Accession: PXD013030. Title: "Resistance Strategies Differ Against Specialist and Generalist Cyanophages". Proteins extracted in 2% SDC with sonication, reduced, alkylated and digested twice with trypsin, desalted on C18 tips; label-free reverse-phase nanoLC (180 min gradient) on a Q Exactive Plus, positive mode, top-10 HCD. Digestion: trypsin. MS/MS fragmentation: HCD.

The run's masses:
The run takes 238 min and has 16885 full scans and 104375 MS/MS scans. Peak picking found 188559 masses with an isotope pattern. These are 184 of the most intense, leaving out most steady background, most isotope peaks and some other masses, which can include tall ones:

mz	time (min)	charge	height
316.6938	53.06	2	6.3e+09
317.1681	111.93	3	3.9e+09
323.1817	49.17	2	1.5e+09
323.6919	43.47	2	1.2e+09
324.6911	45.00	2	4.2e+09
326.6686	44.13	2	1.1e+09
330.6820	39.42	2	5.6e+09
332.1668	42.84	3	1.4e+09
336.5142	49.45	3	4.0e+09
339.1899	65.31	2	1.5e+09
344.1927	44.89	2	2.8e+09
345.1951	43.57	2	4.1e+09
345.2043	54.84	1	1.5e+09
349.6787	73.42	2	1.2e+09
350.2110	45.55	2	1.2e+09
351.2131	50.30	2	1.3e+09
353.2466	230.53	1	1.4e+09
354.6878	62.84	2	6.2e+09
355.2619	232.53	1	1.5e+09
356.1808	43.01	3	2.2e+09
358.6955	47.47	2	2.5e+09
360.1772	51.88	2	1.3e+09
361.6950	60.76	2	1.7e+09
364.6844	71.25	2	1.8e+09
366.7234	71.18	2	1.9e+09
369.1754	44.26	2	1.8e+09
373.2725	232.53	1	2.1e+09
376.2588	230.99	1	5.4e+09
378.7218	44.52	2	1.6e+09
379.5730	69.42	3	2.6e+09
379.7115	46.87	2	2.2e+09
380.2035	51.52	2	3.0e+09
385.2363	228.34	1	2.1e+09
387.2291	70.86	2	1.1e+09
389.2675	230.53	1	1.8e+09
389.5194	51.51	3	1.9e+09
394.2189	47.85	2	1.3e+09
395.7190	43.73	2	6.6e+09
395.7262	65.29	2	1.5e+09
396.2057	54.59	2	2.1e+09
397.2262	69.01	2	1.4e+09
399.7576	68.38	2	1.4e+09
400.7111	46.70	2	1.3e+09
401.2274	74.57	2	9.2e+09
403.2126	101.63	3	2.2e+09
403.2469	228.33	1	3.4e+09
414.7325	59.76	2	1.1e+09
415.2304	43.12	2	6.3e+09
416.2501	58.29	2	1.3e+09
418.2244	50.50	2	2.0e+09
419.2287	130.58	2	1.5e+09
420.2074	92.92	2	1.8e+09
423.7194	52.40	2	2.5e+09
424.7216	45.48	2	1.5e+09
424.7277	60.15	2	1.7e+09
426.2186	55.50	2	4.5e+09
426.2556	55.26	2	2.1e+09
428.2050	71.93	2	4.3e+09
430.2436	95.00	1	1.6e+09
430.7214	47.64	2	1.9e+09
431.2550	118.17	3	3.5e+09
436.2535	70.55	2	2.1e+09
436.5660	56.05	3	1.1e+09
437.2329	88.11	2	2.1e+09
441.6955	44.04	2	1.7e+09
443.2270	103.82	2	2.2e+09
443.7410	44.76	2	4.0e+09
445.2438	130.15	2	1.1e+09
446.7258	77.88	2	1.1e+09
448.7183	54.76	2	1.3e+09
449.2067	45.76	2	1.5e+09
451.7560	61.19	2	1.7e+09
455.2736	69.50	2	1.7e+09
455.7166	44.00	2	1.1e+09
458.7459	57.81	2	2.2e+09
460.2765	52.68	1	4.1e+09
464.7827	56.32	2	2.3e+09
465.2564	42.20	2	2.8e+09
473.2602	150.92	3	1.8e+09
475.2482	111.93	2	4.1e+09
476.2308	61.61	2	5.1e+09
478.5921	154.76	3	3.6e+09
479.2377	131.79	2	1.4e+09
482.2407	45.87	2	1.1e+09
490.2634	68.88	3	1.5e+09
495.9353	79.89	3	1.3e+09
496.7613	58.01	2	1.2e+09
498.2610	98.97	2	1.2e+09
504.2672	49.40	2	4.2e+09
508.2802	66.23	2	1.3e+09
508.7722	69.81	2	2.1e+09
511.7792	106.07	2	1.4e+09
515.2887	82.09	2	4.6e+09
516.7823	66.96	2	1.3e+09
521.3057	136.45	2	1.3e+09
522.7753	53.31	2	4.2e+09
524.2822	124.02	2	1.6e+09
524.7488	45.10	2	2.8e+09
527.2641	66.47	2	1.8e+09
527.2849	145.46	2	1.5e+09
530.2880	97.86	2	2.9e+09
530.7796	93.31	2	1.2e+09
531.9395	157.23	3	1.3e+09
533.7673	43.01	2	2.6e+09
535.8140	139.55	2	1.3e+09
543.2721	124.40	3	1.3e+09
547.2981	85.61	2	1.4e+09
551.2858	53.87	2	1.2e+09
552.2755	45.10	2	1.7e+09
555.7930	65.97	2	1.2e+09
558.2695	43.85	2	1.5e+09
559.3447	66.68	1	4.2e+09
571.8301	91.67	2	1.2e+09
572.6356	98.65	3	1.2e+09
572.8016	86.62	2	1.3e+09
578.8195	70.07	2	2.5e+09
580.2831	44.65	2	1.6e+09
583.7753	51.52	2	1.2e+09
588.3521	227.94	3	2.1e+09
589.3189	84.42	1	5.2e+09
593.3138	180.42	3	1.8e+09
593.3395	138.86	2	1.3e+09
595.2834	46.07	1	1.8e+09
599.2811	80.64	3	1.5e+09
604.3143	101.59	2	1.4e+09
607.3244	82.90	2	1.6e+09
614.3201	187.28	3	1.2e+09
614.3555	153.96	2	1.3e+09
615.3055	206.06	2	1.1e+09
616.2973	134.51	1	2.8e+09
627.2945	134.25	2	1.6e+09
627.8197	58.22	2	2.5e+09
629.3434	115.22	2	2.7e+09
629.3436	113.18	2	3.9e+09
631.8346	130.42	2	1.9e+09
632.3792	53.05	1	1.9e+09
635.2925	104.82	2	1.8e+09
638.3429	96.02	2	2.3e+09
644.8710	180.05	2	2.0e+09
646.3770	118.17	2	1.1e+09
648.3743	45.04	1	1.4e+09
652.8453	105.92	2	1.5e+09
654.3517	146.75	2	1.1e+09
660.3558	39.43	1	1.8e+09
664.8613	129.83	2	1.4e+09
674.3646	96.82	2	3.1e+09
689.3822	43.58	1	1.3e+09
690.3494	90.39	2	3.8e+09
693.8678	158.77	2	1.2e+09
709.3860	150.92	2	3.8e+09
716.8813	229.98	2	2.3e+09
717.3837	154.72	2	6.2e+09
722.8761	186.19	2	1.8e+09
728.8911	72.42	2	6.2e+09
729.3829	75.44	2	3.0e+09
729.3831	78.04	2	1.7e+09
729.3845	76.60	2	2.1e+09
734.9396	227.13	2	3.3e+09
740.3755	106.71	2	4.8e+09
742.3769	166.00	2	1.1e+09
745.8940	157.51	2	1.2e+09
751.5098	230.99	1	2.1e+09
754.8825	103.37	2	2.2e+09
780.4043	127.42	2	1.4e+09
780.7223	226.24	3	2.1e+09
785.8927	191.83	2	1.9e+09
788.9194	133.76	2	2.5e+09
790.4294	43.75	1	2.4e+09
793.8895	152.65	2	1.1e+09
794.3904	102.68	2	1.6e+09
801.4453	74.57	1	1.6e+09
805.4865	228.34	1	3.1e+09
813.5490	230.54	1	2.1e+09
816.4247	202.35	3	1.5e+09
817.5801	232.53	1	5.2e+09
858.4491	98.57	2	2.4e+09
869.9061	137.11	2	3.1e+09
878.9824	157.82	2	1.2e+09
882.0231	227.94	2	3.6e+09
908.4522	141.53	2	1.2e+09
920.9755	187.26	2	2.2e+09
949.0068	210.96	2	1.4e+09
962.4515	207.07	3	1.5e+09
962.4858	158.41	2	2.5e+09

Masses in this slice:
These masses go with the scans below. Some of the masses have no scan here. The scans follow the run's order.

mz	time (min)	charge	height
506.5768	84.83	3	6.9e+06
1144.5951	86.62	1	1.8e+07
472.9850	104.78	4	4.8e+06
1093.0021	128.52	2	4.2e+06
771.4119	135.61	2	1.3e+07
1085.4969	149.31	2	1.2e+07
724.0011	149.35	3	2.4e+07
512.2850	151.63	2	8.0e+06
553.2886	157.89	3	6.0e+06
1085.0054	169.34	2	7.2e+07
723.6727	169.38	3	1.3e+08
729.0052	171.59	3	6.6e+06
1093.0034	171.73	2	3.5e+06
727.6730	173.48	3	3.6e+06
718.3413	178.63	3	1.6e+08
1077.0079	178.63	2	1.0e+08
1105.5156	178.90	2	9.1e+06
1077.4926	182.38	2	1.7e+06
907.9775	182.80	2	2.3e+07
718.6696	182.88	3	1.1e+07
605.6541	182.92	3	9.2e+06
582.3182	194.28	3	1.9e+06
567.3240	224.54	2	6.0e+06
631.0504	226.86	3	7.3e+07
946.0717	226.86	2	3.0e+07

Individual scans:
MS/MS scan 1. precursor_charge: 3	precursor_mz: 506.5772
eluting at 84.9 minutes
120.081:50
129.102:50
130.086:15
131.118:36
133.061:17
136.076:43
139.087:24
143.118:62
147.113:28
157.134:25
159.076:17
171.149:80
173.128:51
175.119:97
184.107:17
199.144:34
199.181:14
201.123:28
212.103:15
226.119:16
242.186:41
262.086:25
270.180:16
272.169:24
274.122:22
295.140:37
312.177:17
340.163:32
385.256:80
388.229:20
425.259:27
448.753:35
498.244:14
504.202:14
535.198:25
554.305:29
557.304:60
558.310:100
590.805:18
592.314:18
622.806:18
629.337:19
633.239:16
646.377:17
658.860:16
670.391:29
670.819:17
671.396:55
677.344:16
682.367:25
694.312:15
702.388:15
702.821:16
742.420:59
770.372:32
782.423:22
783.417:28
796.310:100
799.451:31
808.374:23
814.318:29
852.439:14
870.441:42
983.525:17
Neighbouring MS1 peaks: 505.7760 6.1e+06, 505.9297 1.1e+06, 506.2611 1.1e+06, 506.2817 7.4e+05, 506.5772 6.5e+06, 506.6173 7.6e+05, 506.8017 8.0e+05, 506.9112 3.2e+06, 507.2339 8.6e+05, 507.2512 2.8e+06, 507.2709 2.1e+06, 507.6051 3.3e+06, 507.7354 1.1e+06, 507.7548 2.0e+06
Fragment ions: 175.119 = y1; 312.177 = y2; 425.259 = y3; 554.305 = y4; 682.367 = y5; 783.417 = y6; 870.441 = y7; 983.525 = y8; 622.806 = y10^2; 702.821 = y11^2; 274.122 = b2; 535.198 = b4; 852.439 = y7-H2O; 590.805 = y10-CH4SO^2; 670.819 = y11-CH4SO^2; 694.312 = y11-NH3^2
Peptide: LC(+57.02)NM(+15.99)ISTQELHR - 99%

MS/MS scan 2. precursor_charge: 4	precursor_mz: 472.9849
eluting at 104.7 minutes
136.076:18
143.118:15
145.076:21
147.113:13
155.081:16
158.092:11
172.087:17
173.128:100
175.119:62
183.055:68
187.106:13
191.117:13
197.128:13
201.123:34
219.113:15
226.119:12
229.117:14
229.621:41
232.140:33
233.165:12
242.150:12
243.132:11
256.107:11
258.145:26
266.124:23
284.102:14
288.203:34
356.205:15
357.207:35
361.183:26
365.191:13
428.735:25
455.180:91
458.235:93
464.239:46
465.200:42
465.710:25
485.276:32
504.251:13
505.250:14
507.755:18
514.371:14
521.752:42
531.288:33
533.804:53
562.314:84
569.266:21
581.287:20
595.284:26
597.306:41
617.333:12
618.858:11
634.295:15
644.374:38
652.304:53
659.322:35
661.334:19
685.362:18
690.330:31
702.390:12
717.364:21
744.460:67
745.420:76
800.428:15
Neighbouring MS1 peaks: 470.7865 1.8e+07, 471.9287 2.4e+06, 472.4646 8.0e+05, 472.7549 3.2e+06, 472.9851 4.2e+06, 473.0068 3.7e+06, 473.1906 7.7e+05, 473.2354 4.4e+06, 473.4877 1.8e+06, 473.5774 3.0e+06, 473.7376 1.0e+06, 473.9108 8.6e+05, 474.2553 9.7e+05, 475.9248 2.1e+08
Fragment ions: 175.119 = y1; 232.140 = y2; 361.183 = y3; 458.235 = y4; 229.621 = y4^2; 581.287 = y15^3; 219.113 = b2; 521.752 = b9^2; 595.284 = b10^2; 158.092 = y1-NH3; 172.087 = y3-H2O^2; 569.266 = y5-H2O; 191.117 = a2
Peptide: FADKDSHQIFLEPEGR - 99%

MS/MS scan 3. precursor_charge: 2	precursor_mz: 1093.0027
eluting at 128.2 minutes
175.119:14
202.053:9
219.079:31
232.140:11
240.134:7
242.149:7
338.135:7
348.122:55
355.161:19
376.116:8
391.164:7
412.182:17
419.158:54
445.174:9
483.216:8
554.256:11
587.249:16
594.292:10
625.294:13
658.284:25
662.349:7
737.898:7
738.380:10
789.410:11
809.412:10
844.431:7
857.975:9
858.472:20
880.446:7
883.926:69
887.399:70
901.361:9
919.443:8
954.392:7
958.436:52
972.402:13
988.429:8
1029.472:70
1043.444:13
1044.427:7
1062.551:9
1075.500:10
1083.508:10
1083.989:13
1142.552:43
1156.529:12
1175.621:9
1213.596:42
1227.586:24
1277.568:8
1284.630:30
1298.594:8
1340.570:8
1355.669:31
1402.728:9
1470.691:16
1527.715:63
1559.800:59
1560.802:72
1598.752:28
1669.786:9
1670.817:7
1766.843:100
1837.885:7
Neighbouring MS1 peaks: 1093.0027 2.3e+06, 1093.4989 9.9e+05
Fragment ions: nothing assigned
Peptide: none found

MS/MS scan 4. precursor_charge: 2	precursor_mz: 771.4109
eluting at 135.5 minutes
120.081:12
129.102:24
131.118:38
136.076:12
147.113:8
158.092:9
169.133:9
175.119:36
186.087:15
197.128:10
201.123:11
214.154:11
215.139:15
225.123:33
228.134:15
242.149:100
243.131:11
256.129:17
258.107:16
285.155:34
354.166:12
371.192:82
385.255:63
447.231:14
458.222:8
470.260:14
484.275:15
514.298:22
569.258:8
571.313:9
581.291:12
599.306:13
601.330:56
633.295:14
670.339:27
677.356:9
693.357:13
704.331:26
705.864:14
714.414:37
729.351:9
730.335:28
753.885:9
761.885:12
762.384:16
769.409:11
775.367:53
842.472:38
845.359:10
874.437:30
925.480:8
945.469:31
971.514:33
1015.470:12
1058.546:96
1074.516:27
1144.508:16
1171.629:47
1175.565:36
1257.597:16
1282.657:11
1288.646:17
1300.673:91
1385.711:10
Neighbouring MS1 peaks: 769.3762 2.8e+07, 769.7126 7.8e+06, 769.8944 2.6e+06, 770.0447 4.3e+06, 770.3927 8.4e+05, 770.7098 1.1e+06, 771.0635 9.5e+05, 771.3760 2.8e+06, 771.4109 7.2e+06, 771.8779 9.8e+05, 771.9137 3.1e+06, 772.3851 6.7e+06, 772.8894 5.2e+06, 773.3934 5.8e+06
Fragment ions: 175.119 = y1; 385.255 = y3; 514.298 = y4; 601.330 = y5; 714.414 = y6; 842.472 = y7; 971.514 = y8; 1058.546 = y9; 1171.629 = y10; 1300.673 = y11; 242.149 = b2; 371.192 = b3; 484.275 = b4; 571.313 = b5; 158.092 = y1-NH3; 1282.657 = y11-H2O; 705.864 = y12-H2O^2; 225.123 = b2-NH3; 354.166 = b3-NH3; 214.154 = a2; 201.123 = LS internal; 215.139 = EL-CO internal; 243.131 = EL internal; 258.107 = QE internal; 458.222 = QELS internal
Peptide: LQELSEQLSEPLR - 99%

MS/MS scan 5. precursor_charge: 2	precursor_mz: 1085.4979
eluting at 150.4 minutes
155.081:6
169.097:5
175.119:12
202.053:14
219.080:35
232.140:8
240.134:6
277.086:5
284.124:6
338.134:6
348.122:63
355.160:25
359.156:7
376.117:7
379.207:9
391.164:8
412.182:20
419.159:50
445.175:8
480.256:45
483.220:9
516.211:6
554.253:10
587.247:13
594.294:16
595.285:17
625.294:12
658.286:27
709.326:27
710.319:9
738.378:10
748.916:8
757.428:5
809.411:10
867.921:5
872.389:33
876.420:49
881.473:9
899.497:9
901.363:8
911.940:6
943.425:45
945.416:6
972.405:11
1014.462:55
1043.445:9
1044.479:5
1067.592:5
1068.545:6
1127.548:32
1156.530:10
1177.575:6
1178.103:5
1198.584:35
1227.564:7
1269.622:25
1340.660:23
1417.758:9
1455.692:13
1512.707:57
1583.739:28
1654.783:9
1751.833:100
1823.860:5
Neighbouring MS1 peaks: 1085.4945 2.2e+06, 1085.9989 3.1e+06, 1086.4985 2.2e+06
Fragment ions: 175.119 = y1; 232.140 = y2; 379.207 = y3; 480.256 = y4; 595.285 = y5; 709.326 = y6; 872.389 = y7; 943.425 = y8; 1014.462 = y9; 1127.548 = y10; 1198.584 = y11; 1269.622 = y12; 1340.660 = y13; 1455.692 = y14; 1512.707 = y15; 1583.739 = y16; 1654.783 = y17; 1751.833 = y18; 876.420 = y18^2; 911.940 = y19^2; 219.080 = b2; 348.122 = b3; 419.159 = b4; 516.211 = b5; 587.247 = b6; 658.286 = b7; 901.363 = b10; 972.405 = b11; 1043.445 = b12; 1156.530 = b13; 1227.564 = b14; 155.081 = b2-CH4SO; 284.124 = b3-CH4SO; 355.160 = b4-CH4SO; 391.164 = a4; 169.097 = AP internal; 240.134 = APA internal; 277.086 = M(+15.99)E internal; 412.182 = PAAGD internal; 445.175 = M(+15.99)EAP internal; 483.220 = PAAGDA internal
Peptide: AM(+15.99)EAPAAGDAAALAAYNN(+0.98)TFGR - 85%; AM(+15.99)EAPAAGDAAALAAYN(+0.98)NTFGR - 10%
The doubt is over which residue is modified.

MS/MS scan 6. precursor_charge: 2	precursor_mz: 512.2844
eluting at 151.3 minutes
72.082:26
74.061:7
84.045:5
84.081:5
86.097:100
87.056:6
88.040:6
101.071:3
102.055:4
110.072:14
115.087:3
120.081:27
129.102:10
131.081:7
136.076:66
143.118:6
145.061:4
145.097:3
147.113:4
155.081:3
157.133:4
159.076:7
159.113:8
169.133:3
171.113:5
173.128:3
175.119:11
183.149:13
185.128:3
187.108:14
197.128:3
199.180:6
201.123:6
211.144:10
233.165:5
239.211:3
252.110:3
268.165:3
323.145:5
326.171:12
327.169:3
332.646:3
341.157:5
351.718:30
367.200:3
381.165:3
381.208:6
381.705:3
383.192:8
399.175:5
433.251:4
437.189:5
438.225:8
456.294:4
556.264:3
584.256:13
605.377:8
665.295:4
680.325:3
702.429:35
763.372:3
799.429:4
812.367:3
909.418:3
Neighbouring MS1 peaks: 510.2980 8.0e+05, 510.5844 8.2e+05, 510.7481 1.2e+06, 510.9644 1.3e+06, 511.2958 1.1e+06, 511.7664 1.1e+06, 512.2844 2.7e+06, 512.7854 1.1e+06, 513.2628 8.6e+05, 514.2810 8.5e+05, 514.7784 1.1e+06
Fragment ions: 175.119 = y1; 605.377 = y5; 702.429 = y6; 351.718 = y6^2; 433.251 = y7^2; 159.076 = b2; 131.081 = a2; 143.118 = GL-CO internal; 155.081 = PG internal; 171.113 = GL internal; 268.165 = PGL internal; 86.097 = immonium L/I; 120.081 = immonium F; 136.076 = immonium Y
Peptide: SAYPGLLFR - 90%

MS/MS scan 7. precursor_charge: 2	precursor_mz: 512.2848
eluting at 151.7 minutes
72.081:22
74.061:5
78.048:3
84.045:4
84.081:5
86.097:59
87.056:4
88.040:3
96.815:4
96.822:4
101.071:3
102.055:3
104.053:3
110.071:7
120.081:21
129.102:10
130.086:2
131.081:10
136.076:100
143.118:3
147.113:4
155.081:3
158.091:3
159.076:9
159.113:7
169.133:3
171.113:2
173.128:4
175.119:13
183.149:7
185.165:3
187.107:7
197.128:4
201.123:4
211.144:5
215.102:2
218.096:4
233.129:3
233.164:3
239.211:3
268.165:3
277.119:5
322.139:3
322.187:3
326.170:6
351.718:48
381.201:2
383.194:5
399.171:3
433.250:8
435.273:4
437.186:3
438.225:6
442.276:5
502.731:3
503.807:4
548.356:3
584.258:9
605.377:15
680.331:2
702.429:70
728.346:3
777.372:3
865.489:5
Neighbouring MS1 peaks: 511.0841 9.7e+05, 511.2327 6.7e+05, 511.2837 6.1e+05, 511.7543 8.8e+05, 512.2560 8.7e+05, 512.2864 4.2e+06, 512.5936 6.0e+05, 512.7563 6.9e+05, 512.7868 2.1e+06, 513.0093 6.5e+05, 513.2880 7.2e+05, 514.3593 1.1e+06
The same precursor as scan 6 and at about the same time. Recurring here: scan 6's b2, y1, y5, y6, y6^2 and y7^2.
Fragment ions: 175.119 = y1; 322.187 = y2; 435.273 = y3; 548.356 = y4; 605.377 = y5; 702.429 = y6; 351.718 = y6^2; 865.489 = y7; 433.250 = y7^2; 159.076 = b2; 322.139 = b3; 158.091 = y1-NH3; 131.081 = a2; 143.118 = GL-CO internal; 155.081 = PG internal; 171.113 = GL internal; 268.165 = PGL internal; 86.097 = immonium L/I; 120.081 = immonium F; 136.076 = immonium Y
Peptide: SAYPGLLFR - 99%

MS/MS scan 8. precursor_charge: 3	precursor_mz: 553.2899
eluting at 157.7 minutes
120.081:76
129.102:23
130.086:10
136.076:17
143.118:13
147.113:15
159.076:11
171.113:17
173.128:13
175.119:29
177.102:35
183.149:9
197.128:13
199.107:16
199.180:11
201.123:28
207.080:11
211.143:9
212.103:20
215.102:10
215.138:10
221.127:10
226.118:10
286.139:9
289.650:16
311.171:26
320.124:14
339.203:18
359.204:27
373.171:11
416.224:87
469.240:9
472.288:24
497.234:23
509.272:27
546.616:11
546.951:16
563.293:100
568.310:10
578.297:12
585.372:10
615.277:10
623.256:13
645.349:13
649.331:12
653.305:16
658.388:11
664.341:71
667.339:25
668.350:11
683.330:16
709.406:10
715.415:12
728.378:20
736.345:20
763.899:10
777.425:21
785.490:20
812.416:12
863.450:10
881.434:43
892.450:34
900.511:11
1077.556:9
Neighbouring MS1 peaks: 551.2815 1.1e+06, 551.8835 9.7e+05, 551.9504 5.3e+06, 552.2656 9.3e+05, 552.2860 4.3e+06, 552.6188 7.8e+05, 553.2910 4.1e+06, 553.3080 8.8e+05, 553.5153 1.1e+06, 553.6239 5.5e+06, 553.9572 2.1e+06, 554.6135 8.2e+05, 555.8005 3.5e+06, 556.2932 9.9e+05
Fragment ions: 175.119 = y1; 359.204 = y3; 416.224 = y4; 563.293 = y5; 664.341 = y6; 777.425 = y7; 892.450 = y8; 199.107 = b2; 509.272 = b5; 667.339 = b7; 881.434 = b9; 578.297 = b6-H2O; 649.331 = b7-H2O; 1077.556 = b11-H2O; 171.113 = a2; 159.076 = SA internal; 197.128 = LT-H2O internal; 212.103 = PN internal; 215.102 = VD internal; 215.138 = LT internal; 286.139 = AVD internal; 311.171 = PNV internal; 373.171 = SAVD internal; 469.240 = PNVSA internal; 568.310 = PNVSAV internal; 120.081 = immonium F
Peptide: PTPNVSAVDLTFGPSR - 99%

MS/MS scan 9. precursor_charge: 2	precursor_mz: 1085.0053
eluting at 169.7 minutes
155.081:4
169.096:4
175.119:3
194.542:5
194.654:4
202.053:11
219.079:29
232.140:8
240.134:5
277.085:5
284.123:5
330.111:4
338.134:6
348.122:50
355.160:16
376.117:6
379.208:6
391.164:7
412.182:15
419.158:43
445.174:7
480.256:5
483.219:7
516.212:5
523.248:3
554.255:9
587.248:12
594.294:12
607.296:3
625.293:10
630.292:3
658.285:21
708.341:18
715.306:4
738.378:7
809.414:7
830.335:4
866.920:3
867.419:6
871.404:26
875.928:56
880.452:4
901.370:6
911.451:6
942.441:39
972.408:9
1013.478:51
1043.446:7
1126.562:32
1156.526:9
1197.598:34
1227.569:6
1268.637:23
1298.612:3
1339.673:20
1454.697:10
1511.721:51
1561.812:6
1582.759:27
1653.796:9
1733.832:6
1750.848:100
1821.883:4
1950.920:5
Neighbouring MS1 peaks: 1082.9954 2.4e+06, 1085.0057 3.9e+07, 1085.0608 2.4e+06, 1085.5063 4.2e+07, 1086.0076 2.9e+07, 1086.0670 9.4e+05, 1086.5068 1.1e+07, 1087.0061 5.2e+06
Compared with scan 5, this peptide measures about 0.99 Da lighter. The peaks in common include that scan's b11, b12, b13, b14, y1, y2, y3 and y4. Moved by the same mass: scan 5's y5 to 594.294, y6 to 708.341, y7 to 871.404, y8 to 942.441, y9 to 1013.478.
Fragment ions: 175.119 = y1; 232.140 = y2; 379.208 = y3; 480.256 = y4; 594.294 = y5; 708.341 = y6; 871.404 = y7; 942.441 = y8; 1013.478 = y9; 1126.562 = y10; 1197.598 = y11; 1268.637 = y12; 1339.673 = y13; 1454.697 = y14; 1511.721 = y15; 1582.759 = y16; 1653.796 = y17; 1750.848 = y18; 875.928 = y18^2; 1821.883 = y19; 911.451 = y19^2; 1950.920 = y20; 219.079 = b2; 348.122 = b3; 419.158 = b4; 516.212 = b5; 587.248 = b6; 658.285 = b7; 715.306 = b8; 830.335 = b9; 901.370 = b10; 972.408 = b11; 1043.446 = b12; 1156.526 = b13; 1227.569 = b14; 1298.612 = b15; 1733.832 = y18-NH3; 866.920 = y18-H2O^2; 867.419 = y18-NH3^2; 155.081 = b2-CH4SO; 284.123 = b3-CH4SO; 330.111 = b3-H2O; 355.160 = b4-CH4SO; 523.248 = b6-CH4SO; 391.164 = a4; 630.292 = a7; 169.096 = AP internal; 240.134 = APA internal; 277.085 = M(+15.99)E internal; 412.182 = PAAGD internal; 445.174 = M(+15.99)EAP internal; 483.219 = PAAGDA internal
Peptide: AM(+15.99)EAPAAGDAAALAAYNNTFGR - 99%

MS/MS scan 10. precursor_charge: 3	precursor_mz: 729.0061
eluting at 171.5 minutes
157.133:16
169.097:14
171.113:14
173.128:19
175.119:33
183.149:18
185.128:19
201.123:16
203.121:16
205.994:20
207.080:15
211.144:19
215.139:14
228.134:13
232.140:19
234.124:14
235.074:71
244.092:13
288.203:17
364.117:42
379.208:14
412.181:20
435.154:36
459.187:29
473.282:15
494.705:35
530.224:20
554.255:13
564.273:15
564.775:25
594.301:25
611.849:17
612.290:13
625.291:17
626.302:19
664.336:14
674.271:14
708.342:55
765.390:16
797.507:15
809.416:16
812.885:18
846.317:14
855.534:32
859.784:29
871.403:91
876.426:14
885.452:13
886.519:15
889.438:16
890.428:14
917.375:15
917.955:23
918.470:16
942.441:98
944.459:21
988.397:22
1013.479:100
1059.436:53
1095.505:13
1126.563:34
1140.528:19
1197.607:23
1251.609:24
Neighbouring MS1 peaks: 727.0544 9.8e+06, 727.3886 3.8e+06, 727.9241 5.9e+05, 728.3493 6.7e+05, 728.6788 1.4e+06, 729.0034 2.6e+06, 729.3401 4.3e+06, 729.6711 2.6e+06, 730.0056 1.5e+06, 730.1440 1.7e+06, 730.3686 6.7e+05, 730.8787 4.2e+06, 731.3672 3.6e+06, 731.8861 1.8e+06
Compared with scan 9, this peptide measures about 16.00 Da heavier. Shared peaks include that scan's y3, y5, y6, y7, y8, y9, y10 and y11. Moved by the same mass: scan 9's b2 to 235.074, b3 to 364.117, b4 to 435.154, b11 to 988.397, b12 to 1059.436.
Fragment ions: 175.119 = y1; 232.140 = y2; 379.208 = y3; 594.301 = y5; 708.342 = y6; 871.403 = y7; 942.441 = y8; 1013.479 = y9; 1126.563 = y10; 1197.607 = y11; 235.074 = b2; 364.117 = b3; 435.154 = b4; 988.397 = b11; 1059.436 = b12; 1251.609 = y12-NH3; 207.080 = a2; 157.133 = AL-CO internal; 169.097 = AP internal; 185.128 = AL internal; 244.092 = AGD internal; 412.181 = PAAGD internal
Peptide: AM(+31.99)EAPAAGDAAALAAYNNTFGR - 85%

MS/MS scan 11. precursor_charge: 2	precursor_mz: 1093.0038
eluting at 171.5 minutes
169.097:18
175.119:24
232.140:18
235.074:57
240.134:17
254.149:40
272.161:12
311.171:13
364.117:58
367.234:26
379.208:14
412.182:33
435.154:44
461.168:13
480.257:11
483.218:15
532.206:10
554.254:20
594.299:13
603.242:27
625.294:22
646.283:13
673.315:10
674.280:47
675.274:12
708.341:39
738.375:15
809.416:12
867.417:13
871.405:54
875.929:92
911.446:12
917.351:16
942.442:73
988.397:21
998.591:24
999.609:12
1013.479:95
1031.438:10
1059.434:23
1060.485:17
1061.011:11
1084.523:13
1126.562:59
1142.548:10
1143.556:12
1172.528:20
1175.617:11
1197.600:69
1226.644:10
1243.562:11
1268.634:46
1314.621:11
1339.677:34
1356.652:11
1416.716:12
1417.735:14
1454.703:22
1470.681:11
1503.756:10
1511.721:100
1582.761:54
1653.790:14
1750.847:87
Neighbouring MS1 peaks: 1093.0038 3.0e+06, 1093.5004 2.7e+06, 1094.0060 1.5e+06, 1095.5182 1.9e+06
Same neutral mass as scan 10, in a different charge state and at about the same time. Shared peaks include that scan's y3, y5, y6, y7, y8, y9, y10 and y11.
Fragment ions: 175.119 = y1; 232.140 = y2; 379.208 = y3; 480.257 = y4; 594.299 = y5; 708.341 = y6; 871.405 = y7; 942.442 = y8; 1013.479 = y9; 1126.562 = y10; 1197.600 = y11; 1268.634 = y12; 1339.677 = y13; 1454.703 = y14; 1511.721 = y15; 1582.761 = y16; 1653.790 = y17; 1750.847 = y18; 875.929 = y18^2; 911.446 = y19^2; 235.074 = b2; 364.117 = b3; 435.154 = b4; 532.206 = b5; 603.242 = b6; 674.280 = b7; 988.397 = b11; 1059.434 = b12; 1172.528 = b13; 1243.562 = b14; 867.417 = y18-NH3^2; 646.283 = a7; 1031.438 = a12; 169.097 = AP internal; 240.134 = APA internal; 311.171 = APAA internal; 412.182 = PAAGD internal; 461.168 = M(+31.99)EAP internal; 483.218 = PAAGDA internal
Peptide: AM(+31.99)EAPAAGDAAALAAYNNTFGR - 90%

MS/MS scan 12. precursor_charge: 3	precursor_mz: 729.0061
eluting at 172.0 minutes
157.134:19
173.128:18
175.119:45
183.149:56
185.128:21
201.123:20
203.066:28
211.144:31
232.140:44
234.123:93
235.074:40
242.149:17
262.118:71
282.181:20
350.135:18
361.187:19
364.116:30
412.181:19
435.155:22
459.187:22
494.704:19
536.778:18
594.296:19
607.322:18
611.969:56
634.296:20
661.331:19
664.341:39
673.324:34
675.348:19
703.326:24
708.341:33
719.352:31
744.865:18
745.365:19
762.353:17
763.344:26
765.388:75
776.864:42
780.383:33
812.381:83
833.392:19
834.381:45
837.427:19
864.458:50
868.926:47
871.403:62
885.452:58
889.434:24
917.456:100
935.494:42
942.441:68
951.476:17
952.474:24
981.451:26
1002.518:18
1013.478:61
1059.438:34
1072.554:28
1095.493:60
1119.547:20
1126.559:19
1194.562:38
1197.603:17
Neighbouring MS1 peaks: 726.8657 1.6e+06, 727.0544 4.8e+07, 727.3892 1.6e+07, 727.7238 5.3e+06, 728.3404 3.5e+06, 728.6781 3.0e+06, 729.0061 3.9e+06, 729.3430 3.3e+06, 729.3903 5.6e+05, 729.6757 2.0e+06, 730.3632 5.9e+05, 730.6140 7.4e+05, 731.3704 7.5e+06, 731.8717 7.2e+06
Same precursor as scan 10 and at about the same time. Recurring here: that scan's y2, y5, y6, y7, y8, y9, y10 and y11.
Fragment ions: 175.119 = y1; 232.140 = y2; 594.296 = y5; 708.341 = y6; 871.403 = y7; 942.441 = y8; 1013.478 = y9; 1126.559 = y10; 1197.603 = y11; 235.074 = b2; 364.116 = b3; 435.155 = b4; 1059.438 = b12; 661.331 = y13-H2O^2; 412.181 = PAAGD internal
Peptide: AM(+31.99)EAPAAGDAAALAAYNNTFGR - 90%

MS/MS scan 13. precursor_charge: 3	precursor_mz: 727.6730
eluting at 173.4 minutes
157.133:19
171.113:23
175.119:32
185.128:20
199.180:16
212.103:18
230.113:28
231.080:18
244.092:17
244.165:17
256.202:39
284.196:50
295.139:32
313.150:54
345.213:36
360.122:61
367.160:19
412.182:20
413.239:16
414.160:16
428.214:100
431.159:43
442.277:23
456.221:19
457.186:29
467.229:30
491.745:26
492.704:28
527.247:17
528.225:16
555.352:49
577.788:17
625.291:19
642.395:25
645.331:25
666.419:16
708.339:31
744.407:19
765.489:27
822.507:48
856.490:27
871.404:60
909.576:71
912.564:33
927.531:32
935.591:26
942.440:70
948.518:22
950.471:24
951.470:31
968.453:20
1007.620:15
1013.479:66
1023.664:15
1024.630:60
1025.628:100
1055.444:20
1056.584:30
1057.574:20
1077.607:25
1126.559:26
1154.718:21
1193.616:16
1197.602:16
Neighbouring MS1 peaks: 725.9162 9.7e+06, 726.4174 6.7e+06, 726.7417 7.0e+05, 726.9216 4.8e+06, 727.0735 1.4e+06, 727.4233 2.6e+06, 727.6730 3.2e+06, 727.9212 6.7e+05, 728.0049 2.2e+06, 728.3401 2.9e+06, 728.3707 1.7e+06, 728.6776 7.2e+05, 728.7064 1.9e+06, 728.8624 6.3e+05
Fragment ions: 175.119 = y1; 708.339 = y6; 871.404 = y7; 942.440 = y8; 1013.479 = y9; 1126.559 = y10; 1197.602 = y11; 231.080 = b2; 360.122 = b3; 431.159 = b4; 1055.444 = b12; 244.092 = AGD internal; 412.182 = PAAGD internal
Peptide: (+27.99)-AMEAPAAGDAAALAAYNNTFGR - 35%

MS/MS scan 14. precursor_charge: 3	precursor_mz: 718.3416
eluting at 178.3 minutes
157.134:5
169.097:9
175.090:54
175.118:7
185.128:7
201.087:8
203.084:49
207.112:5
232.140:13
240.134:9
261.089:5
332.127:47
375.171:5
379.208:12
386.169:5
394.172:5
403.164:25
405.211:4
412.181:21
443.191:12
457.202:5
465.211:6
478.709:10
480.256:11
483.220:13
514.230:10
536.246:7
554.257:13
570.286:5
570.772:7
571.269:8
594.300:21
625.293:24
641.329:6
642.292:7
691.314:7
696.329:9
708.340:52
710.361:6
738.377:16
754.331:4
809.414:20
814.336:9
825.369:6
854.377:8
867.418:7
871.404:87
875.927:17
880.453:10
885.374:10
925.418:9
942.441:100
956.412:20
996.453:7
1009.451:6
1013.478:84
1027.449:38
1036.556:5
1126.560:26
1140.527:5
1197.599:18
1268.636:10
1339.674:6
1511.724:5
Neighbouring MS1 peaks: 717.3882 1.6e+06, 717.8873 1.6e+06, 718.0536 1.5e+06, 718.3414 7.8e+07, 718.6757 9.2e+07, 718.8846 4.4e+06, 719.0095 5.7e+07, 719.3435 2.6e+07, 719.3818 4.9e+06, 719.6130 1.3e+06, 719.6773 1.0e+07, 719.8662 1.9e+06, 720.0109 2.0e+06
Compared with scan 9, the neutral mass is about 15.99 Da lighter. Recurring here: scan 9's y8, y9, y10, y11, y12, y13, y15 and y18^2. Moved by the same mass: scan 9's b2 to 203.084, b3 to 332.127, b4 to 403.164, b7 to 642.292, b9 to 814.336.
Fragment ions: 175.118 = y1; 232.140 = y2; 379.208 = y3; 480.256 = y4; 594.300 = y5; 708.340 = y6; 871.404 = y7; 942.441 = y8; 1013.478 = y9; 1126.560 = y10; 1197.599 = y11; 1268.636 = y12; 1339.674 = y13; 1511.724 = y15; 875.927 = y18^2; 203.084 = b2; 332.127 = b3; 403.164 = b4; 642.292 = b7; 814.336 = b9; 885.374 = b10; 956.412 = b11; 1027.449 = b12; 1140.527 = b13; 691.314 = y6-NH3; 854.377 = y7-NH3; 925.418 = y8-NH3; 996.453 = y9-NH3; 867.418 = y18-NH3^2; 175.090 = a2; 375.171 = a4; 157.134 = AL-CO internal; 169.097 = AP internal; 185.128 = AL internal; 201.087 = EA internal; 240.134 = APA internal; 261.089 = ME internal; 412.181 = PAAGD internal; 483.220 = PAAGDA internal
Peptide: AMEAPAAGDAAALAAYNNTFGR - 99%

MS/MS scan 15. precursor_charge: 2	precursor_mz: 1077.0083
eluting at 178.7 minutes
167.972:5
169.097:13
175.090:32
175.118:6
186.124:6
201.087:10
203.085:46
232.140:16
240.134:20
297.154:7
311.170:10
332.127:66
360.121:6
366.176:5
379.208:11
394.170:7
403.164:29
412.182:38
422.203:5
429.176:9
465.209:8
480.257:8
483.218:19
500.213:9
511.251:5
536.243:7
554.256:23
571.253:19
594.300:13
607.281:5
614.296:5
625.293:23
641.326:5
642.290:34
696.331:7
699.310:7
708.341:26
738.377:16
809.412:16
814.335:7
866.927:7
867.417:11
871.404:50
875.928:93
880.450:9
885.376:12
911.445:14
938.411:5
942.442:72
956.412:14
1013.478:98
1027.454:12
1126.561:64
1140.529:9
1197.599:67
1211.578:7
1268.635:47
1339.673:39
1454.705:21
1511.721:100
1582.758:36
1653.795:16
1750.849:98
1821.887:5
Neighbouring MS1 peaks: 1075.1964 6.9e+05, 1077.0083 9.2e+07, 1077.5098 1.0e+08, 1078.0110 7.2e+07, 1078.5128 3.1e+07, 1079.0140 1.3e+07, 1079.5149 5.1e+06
Same neutral mass as scan 14, at another charge and at about the same time. Recurring here: that scan's y8, y9, y10, y11, y12, y13, y15 and y18^2.
Fragment ions: 175.118 = y1; 232.140 = y2; 379.208 = y3; 480.257 = y4; 594.300 = y5; 708.341 = y6; 871.404 = y7; 942.442 = y8; 1013.478 = y9; 1126.561 = y10; 1197.599 = y11; 1268.635 = y12; 1339.673 = y13; 1454.705 = y14; 1511.721 = y15; 1582.758 = y16; 1653.795 = y17; 1750.849 = y18; 875.928 = y18^2; 1821.887 = y19; 911.445 = y19^2; 203.085 = b2; 332.127 = b3; 403.164 = b4; 500.213 = b5; 571.253 = b6; 642.290 = b7; 699.310 = b8; 814.335 = b9; 885.376 = b10; 956.412 = b11; 1027.454 = b12; 1140.529 = b13; 1211.578 = b14; 866.927 = y18-H2O^2; 867.417 = y18-NH3^2; 938.411 = b11-H2O; 175.090 = a2; 614.296 = a7; 169.097 = AP internal; 201.087 = EA internal; 240.134 = APA internal; 297.154 = PAAG internal; 311.170 = APAA internal; 412.182 = PAAGD internal; 429.176 = MEAP internal; 483.218 = PAAGDA internal
Peptide: AMEAPAAGDAAALAAYNNTFGR - 99%

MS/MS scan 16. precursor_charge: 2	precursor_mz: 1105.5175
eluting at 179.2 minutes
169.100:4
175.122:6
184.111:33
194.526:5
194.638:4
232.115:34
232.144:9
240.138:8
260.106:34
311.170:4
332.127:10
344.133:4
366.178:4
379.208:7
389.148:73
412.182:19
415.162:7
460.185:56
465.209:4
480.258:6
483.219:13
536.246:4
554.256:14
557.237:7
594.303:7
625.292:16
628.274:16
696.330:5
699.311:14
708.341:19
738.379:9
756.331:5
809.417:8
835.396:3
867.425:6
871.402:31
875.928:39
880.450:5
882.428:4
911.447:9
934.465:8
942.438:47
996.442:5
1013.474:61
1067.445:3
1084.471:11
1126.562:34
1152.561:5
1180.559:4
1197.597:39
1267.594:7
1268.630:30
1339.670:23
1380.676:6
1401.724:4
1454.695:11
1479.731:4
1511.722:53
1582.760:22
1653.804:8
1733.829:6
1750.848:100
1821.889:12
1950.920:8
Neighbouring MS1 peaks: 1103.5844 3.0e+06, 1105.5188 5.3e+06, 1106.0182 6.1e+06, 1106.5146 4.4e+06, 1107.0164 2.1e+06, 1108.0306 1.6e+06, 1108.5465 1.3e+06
Compared with scan 14, this peptide measures about 57.02 Da heavier. The peaks in common include that scan's y8, y9, y10, y11, y12, y13, y15 and y18^2. Shifted by that mass: scan 14's b2 to 260.106, b3 to 389.148, b4 to 460.185, b7 to 699.311, b12 to 1084.471.
Fragment ions: 379.208 = y3; 480.258 = y4; 594.303 = y5; 708.341 = y6; 871.402 = y7; 942.438 = y8; 1013.474 = y9; 1126.562 = y10; 1197.597 = y11; 1268.630 = y12; 1339.670 = y13; 1454.695 = y14; 1511.722 = y15; 1582.760 = y16; 1653.804 = y17; 1750.848 = y18; 875.928 = y18^2; 1821.889 = y19; 911.447 = y19^2; 1950.920 = y20; 260.106 = b2; 389.148 = b3; 460.185 = b4; 557.237 = b5; 628.274 = b6; 699.311 = b7; 756.331 = b8; 1084.471 = b12; 996.442 = y9-NH3; 1733.829 = y18-NH3; 311.170 = APAA internal; 332.127 = MEA internal; 412.182 = PAAGD internal; 483.219 = PAAGDA internal
Peptide: (+57.02)-AMEAPAAGDAAALAAYNNTFGR - 70%

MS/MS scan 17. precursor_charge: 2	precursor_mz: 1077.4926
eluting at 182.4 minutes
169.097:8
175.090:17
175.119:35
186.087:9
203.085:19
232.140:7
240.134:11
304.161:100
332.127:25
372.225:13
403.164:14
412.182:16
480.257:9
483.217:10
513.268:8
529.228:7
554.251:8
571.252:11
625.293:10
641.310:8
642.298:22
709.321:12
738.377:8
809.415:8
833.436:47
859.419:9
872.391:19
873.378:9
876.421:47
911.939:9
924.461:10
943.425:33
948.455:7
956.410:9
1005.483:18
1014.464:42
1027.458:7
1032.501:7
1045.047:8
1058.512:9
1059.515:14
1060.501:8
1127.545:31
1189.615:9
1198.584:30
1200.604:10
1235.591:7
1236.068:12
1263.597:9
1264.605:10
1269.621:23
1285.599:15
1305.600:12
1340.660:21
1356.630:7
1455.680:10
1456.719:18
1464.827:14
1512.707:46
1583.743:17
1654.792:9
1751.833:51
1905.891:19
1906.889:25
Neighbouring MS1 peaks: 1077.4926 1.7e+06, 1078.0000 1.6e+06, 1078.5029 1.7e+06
Against scan 14, this peptide measures about 0.97 Da heavier. Shared peaks include that scan's b3, b4, b7, b11, b12, y1, y2 and y4. Shifted by that mass: scan 14's y6 to 709.321, y7 to 872.391, y8 to 943.425, y9 to 1014.464, y10 to 1127.545.
Fragment ions: 175.119 = y1; 232.140 = y2; 480.257 = y4; 709.321 = y6; 872.391 = y7; 943.425 = y8; 1014.464 = y9; 1127.545 = y10; 1198.584 = y11; 1269.621 = y12; 1340.660 = y13; 1455.680 = y14; 1512.707 = y15; 1583.743 = y16; 1654.792 = y17; 1751.833 = y18; 876.421 = y18^2; 911.939 = y19^2; 203.085 = b2; 332.127 = b3; 403.164 = b4; 571.252 = b6; 642.298 = b7; 956.410 = b11; 1027.458 = b12; 1264.605 = b15-H2O; 175.090 = a2; 169.097 = AP internal; 240.134 = APA internal; 412.182 = PAAGD internal; 483.217 = PAAGDA internal
Peptide: AMEAPAAGDAAALAAYNN(+0.98)TFGR - 60%; AMEAPAAGDAAALAAYN(+0.98)NTFGR - 30%
The doubt is over which residue is modified.

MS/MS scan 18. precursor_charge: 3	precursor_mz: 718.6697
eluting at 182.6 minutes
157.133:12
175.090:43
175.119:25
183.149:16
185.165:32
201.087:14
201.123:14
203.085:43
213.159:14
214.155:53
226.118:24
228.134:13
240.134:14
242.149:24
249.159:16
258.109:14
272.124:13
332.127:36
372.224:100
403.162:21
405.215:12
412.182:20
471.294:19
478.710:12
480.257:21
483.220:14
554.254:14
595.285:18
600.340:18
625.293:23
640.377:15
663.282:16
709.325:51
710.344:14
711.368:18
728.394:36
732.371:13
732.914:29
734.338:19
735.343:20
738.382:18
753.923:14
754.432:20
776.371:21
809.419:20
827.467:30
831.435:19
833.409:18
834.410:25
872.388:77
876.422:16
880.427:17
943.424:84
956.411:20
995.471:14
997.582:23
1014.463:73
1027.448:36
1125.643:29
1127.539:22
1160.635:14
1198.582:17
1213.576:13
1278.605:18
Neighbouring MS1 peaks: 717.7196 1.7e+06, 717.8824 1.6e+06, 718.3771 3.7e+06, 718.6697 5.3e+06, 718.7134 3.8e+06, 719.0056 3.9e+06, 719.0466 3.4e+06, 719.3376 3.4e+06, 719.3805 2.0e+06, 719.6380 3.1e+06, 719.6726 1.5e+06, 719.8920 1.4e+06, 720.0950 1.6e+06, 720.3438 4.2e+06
Relative to scan 14, this peptide measures about 0.98 Da heavier. Recurring here: scan 14's b2, b3, b4, b11, b12, y1 and y4. Moved by the same mass: scan 14's y5 to 595.285, y6 to 709.325, y7 to 872.388, y8 to 943.424, y9 to 1014.463.
Fragment ions: 175.119 = y1; 480.257 = y4; 595.285 = y5; 709.325 = y6; 872.388 = y7; 943.424 = y8; 1014.463 = y9; 1127.539 = y10; 1198.582 = y11; 876.422 = y18^2; 203.085 = b2; 332.127 = b3; 403.162 = b4; 956.411 = b11; 1027.448 = b12; 175.090 = a2; 240.134 = APA internal; 258.109 = DAA internal; 412.182 = PAAGD internal; 483.220 = PAAGDA internal
Peptide: AMEAPAAGDAAALAAYNN(+0.98)TFGR - 95%

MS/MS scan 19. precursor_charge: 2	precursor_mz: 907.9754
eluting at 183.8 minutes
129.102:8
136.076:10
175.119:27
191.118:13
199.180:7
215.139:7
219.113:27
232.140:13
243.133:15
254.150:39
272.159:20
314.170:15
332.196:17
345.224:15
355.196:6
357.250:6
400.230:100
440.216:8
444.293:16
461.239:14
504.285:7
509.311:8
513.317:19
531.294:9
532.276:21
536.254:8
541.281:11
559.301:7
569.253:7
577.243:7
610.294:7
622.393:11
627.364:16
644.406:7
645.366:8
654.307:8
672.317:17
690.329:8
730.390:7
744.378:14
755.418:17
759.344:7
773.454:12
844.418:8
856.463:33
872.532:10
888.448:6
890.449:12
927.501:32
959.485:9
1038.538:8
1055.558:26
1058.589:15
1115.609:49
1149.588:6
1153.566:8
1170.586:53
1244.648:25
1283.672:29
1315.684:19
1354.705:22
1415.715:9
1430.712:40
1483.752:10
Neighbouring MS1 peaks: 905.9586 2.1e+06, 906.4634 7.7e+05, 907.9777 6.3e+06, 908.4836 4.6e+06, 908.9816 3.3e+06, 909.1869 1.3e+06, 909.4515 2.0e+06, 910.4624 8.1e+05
Fragment ions: 175.119 = y1; 400.230 = y3; 513.317 = y4; 755.418 = y6; 856.463 = y7; 927.501 = y8; 1055.558 = y9; 1170.586 = y10; 1283.672 = y11; 1354.705 = y12; 1483.752 = y13; 219.113 = b2; 332.196 = b3; 461.239 = b4; 532.276 = b5; 645.366 = b6; 888.448 = b8; 959.485 = b9; 1415.715 = b13; 1038.538 = y9-NH3; 1153.566 = y10-NH3; 191.118 = a2; 504.285 = a5; 215.139 = LE-CO internal; 243.133 = LE internal; 314.170 = LEA internal
Peptide: AFLEALDQATQNLPQR - 99%
Another precursor seems to contribute: GTLIDAEGGEVETVVLGR (2+), giving 232.140 = y2; 272.159 = b3; 345.224 = y3; 444.293 = y4; 644.406 = y6; 773.454 = y7; 1058.589 = y10; 1115.609 = y11; 1244.648 = y12; 1315.684 = y13; 1430.712 = y14

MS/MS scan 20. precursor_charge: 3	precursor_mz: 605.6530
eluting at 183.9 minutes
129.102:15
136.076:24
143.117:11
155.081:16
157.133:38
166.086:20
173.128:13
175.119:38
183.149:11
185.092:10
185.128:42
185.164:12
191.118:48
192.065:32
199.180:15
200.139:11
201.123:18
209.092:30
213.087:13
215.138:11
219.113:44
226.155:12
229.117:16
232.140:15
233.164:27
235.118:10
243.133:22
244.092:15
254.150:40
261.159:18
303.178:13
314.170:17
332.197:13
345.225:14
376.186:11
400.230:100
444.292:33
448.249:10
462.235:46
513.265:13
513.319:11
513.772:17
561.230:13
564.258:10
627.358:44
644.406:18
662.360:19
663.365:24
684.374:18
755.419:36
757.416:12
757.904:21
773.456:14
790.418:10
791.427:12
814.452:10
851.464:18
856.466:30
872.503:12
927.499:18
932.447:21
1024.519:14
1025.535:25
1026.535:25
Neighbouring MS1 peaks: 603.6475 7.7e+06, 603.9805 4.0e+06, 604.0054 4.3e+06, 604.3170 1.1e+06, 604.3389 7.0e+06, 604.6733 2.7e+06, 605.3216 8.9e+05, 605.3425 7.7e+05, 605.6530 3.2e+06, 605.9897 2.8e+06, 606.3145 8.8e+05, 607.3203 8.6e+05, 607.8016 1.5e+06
The same neutral mass as scan 19, in a different charge state and at about the same time. Recurring here: scan 19's b2, b3, y1, y3, y4, y6, y7 and y8.
Fragment ions: 175.119 = y1; 303.178 = y2; 400.230 = y3; 513.319 = y4; 627.358 = y5; 755.419 = y6; 856.466 = y7; 927.499 = y8; 219.113 = b2; 332.197 = b3; 191.118 = a2; 314.170 = LEA internal
Peptide: AFLEALDQATQNLPQR - 99%

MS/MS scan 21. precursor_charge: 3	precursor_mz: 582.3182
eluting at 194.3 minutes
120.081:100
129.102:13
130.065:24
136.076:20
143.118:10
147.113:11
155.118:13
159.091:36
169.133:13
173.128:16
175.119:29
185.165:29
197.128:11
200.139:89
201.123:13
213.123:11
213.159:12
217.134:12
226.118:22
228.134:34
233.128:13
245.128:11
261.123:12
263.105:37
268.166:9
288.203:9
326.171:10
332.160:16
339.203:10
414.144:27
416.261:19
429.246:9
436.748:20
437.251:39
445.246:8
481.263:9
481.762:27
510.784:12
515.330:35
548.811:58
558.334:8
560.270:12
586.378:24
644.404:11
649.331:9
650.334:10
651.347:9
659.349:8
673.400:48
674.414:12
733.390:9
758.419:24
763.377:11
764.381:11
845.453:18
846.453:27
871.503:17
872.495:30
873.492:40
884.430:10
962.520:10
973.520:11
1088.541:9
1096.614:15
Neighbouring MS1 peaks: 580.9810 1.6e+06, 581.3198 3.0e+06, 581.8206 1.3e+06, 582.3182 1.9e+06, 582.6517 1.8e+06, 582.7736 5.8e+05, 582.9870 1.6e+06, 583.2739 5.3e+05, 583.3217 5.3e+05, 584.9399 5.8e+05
Fragment ions: 175.119 = y1; 288.203 = y2; 416.261 = y3; 515.330 = y4; 673.400 = y6; 973.520 = y9; 1088.541 = y10; 213.159 = b2; 185.165 = a2; 332.160 = PYA internal; 445.246 = PYAL internal; 560.270 = PYALD internal; 136.076 = immonium Y; 159.091 = immonium W
Peptide: LVPYALDGGWSAVQLR - 99%

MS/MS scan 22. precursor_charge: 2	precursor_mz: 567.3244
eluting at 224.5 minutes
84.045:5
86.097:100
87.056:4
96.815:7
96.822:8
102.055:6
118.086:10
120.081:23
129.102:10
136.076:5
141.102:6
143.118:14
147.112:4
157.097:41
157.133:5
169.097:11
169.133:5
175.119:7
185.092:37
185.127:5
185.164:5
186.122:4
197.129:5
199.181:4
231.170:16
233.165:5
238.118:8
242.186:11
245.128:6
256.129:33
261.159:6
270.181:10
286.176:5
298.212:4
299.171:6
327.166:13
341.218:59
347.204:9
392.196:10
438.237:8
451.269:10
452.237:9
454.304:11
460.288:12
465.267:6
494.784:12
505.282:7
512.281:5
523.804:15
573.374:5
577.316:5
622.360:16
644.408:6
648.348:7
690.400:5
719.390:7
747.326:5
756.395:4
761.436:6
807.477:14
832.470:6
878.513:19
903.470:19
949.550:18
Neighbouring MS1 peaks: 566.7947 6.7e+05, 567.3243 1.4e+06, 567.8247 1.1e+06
Fragment ions: 118.086 = y1; 231.170 = y2; 622.360 = y5; 807.477 = y7; 878.513 = y8; 949.550 = y9; 523.804 = y10^2; 185.092 = b2; 256.129 = b3; 327.166 = b4; 512.281 = b6; 903.470 = b9; 452.237 = b9^2; 238.118 = b3-H2O; 157.097 = a2; 299.171 = a4; 141.102 = PA-CO internal; 169.097 = PA internal; 186.122 = GK internal; 233.165 = FL-CO internal; 245.128 = PF internal; 261.159 = FL internal; 392.196 = PFF internal; 505.282 = PFFL internal; 86.097 = immonium L/I; 120.081 = immonium F
Peptide: SPAAGKPFFLV - 99%

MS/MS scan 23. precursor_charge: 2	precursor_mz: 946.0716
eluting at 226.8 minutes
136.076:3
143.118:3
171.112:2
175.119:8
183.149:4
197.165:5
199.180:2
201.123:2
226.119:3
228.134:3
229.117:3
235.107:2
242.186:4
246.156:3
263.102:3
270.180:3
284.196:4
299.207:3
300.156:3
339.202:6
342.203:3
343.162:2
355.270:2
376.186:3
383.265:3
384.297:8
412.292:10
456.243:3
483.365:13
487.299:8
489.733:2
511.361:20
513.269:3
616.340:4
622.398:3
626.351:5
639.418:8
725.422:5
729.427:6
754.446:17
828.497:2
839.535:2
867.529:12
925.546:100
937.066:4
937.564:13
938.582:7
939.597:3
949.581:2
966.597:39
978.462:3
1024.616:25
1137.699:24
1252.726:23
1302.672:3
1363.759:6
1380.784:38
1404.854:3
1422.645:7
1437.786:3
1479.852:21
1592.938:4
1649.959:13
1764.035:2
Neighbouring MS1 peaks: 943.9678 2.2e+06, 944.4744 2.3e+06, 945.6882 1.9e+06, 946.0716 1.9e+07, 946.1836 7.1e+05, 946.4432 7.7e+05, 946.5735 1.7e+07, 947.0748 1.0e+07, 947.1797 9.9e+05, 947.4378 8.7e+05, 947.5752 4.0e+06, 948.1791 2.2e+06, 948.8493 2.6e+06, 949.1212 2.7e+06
Fragment ions: 175.119 = y1; 246.156 = y2; 487.299 = y4; 616.340 = y5; 729.427 = y6; 828.497 = y7; 925.546 = y8; 1024.616 = y9; 1137.699 = y10; 1252.726 = y11; 1380.784 = y12; 1479.852 = y13; 1592.938 = y14; 1649.959 = y15; 242.186 = b2; 299.207 = b3; 412.292 = b4; 511.361 = b5; 639.418 = b6; 754.446 = b7; 867.529 = b8; 966.597 = b9; 1404.854 = b13; 1363.759 = y12-NH3; 622.398 = b6-NH3; 384.297 = a4; 483.365 = a5; 839.535 = a8; 937.066 = precursor-H2O^2; 937.564 = precursor-NH3^2; 143.118 = IG-CO internal; 171.112 = IG internal; 201.123 = DL-CO internal; 228.134 = VQ internal; 229.117 = DL internal; 270.180 = GLV internal; 284.196 = IGL internal; 342.203 = VLE internal; 343.162 = VQD internal; 383.265 = IGLV internal; 456.243 = LVQD internal
Peptide: KIGLVQDLVPVLEQIAR - 99%

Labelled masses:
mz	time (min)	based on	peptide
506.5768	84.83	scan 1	LC(+57.02)NM(+15.99)ISTQELHR
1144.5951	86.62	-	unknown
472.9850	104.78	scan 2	FADKDSHQIFLEPEGR
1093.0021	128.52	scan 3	unknown
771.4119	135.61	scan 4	LQELSEQLSEPLR
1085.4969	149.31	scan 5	AM(+15.99)EAPAAGDAAALAAYNN(+0.98)TFGR (site uncertain)
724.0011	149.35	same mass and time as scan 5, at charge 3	AM(+15.99)EAPAAGDAAALAAYNN(+0.98)TFGR (site uncertain)
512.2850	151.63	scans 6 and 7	SAYPGLLFR
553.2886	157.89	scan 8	PTPNVSAVDLTFGPSR
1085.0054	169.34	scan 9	AM(+15.99)EAPAAGDAAALAAYNNTFGR
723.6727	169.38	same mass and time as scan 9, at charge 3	AM(+15.99)EAPAAGDAAALAAYNNTFGR
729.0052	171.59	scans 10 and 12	AM(+31.99)EAPAAGDAAALAAYNNTFGR
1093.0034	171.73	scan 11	AM(+31.99)EAPAAGDAAALAAYNNTFGR
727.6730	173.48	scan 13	(+27.99)-AMEAPAAGDAAALAAYNNTFGR (only a guess)
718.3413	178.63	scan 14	AMEAPAAGDAAALAAYNNTFGR
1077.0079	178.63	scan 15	AMEAPAAGDAAALAAYNNTFGR
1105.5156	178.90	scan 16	(+57.02)-AMEAPAAGDAAALAAYNNTFGR (uncertain)
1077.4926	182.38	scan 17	AMEAPAAGDAAALAAYNN(+0.98)TFGR (site uncertain)
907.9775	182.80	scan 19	AFLEALDQATQNLPQR
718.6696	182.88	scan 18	AMEAPAAGDAAALAAYNN(+0.98)TFGR
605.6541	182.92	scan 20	AFLEALDQATQNLPQR
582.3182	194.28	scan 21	LVPYALDGGWSAVQLR
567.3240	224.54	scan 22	SPAAGKPFFLV
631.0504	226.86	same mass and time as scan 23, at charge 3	KIGLVQDLVPVLEQIAR
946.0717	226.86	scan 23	KIGLVQDLVPVLEQIAR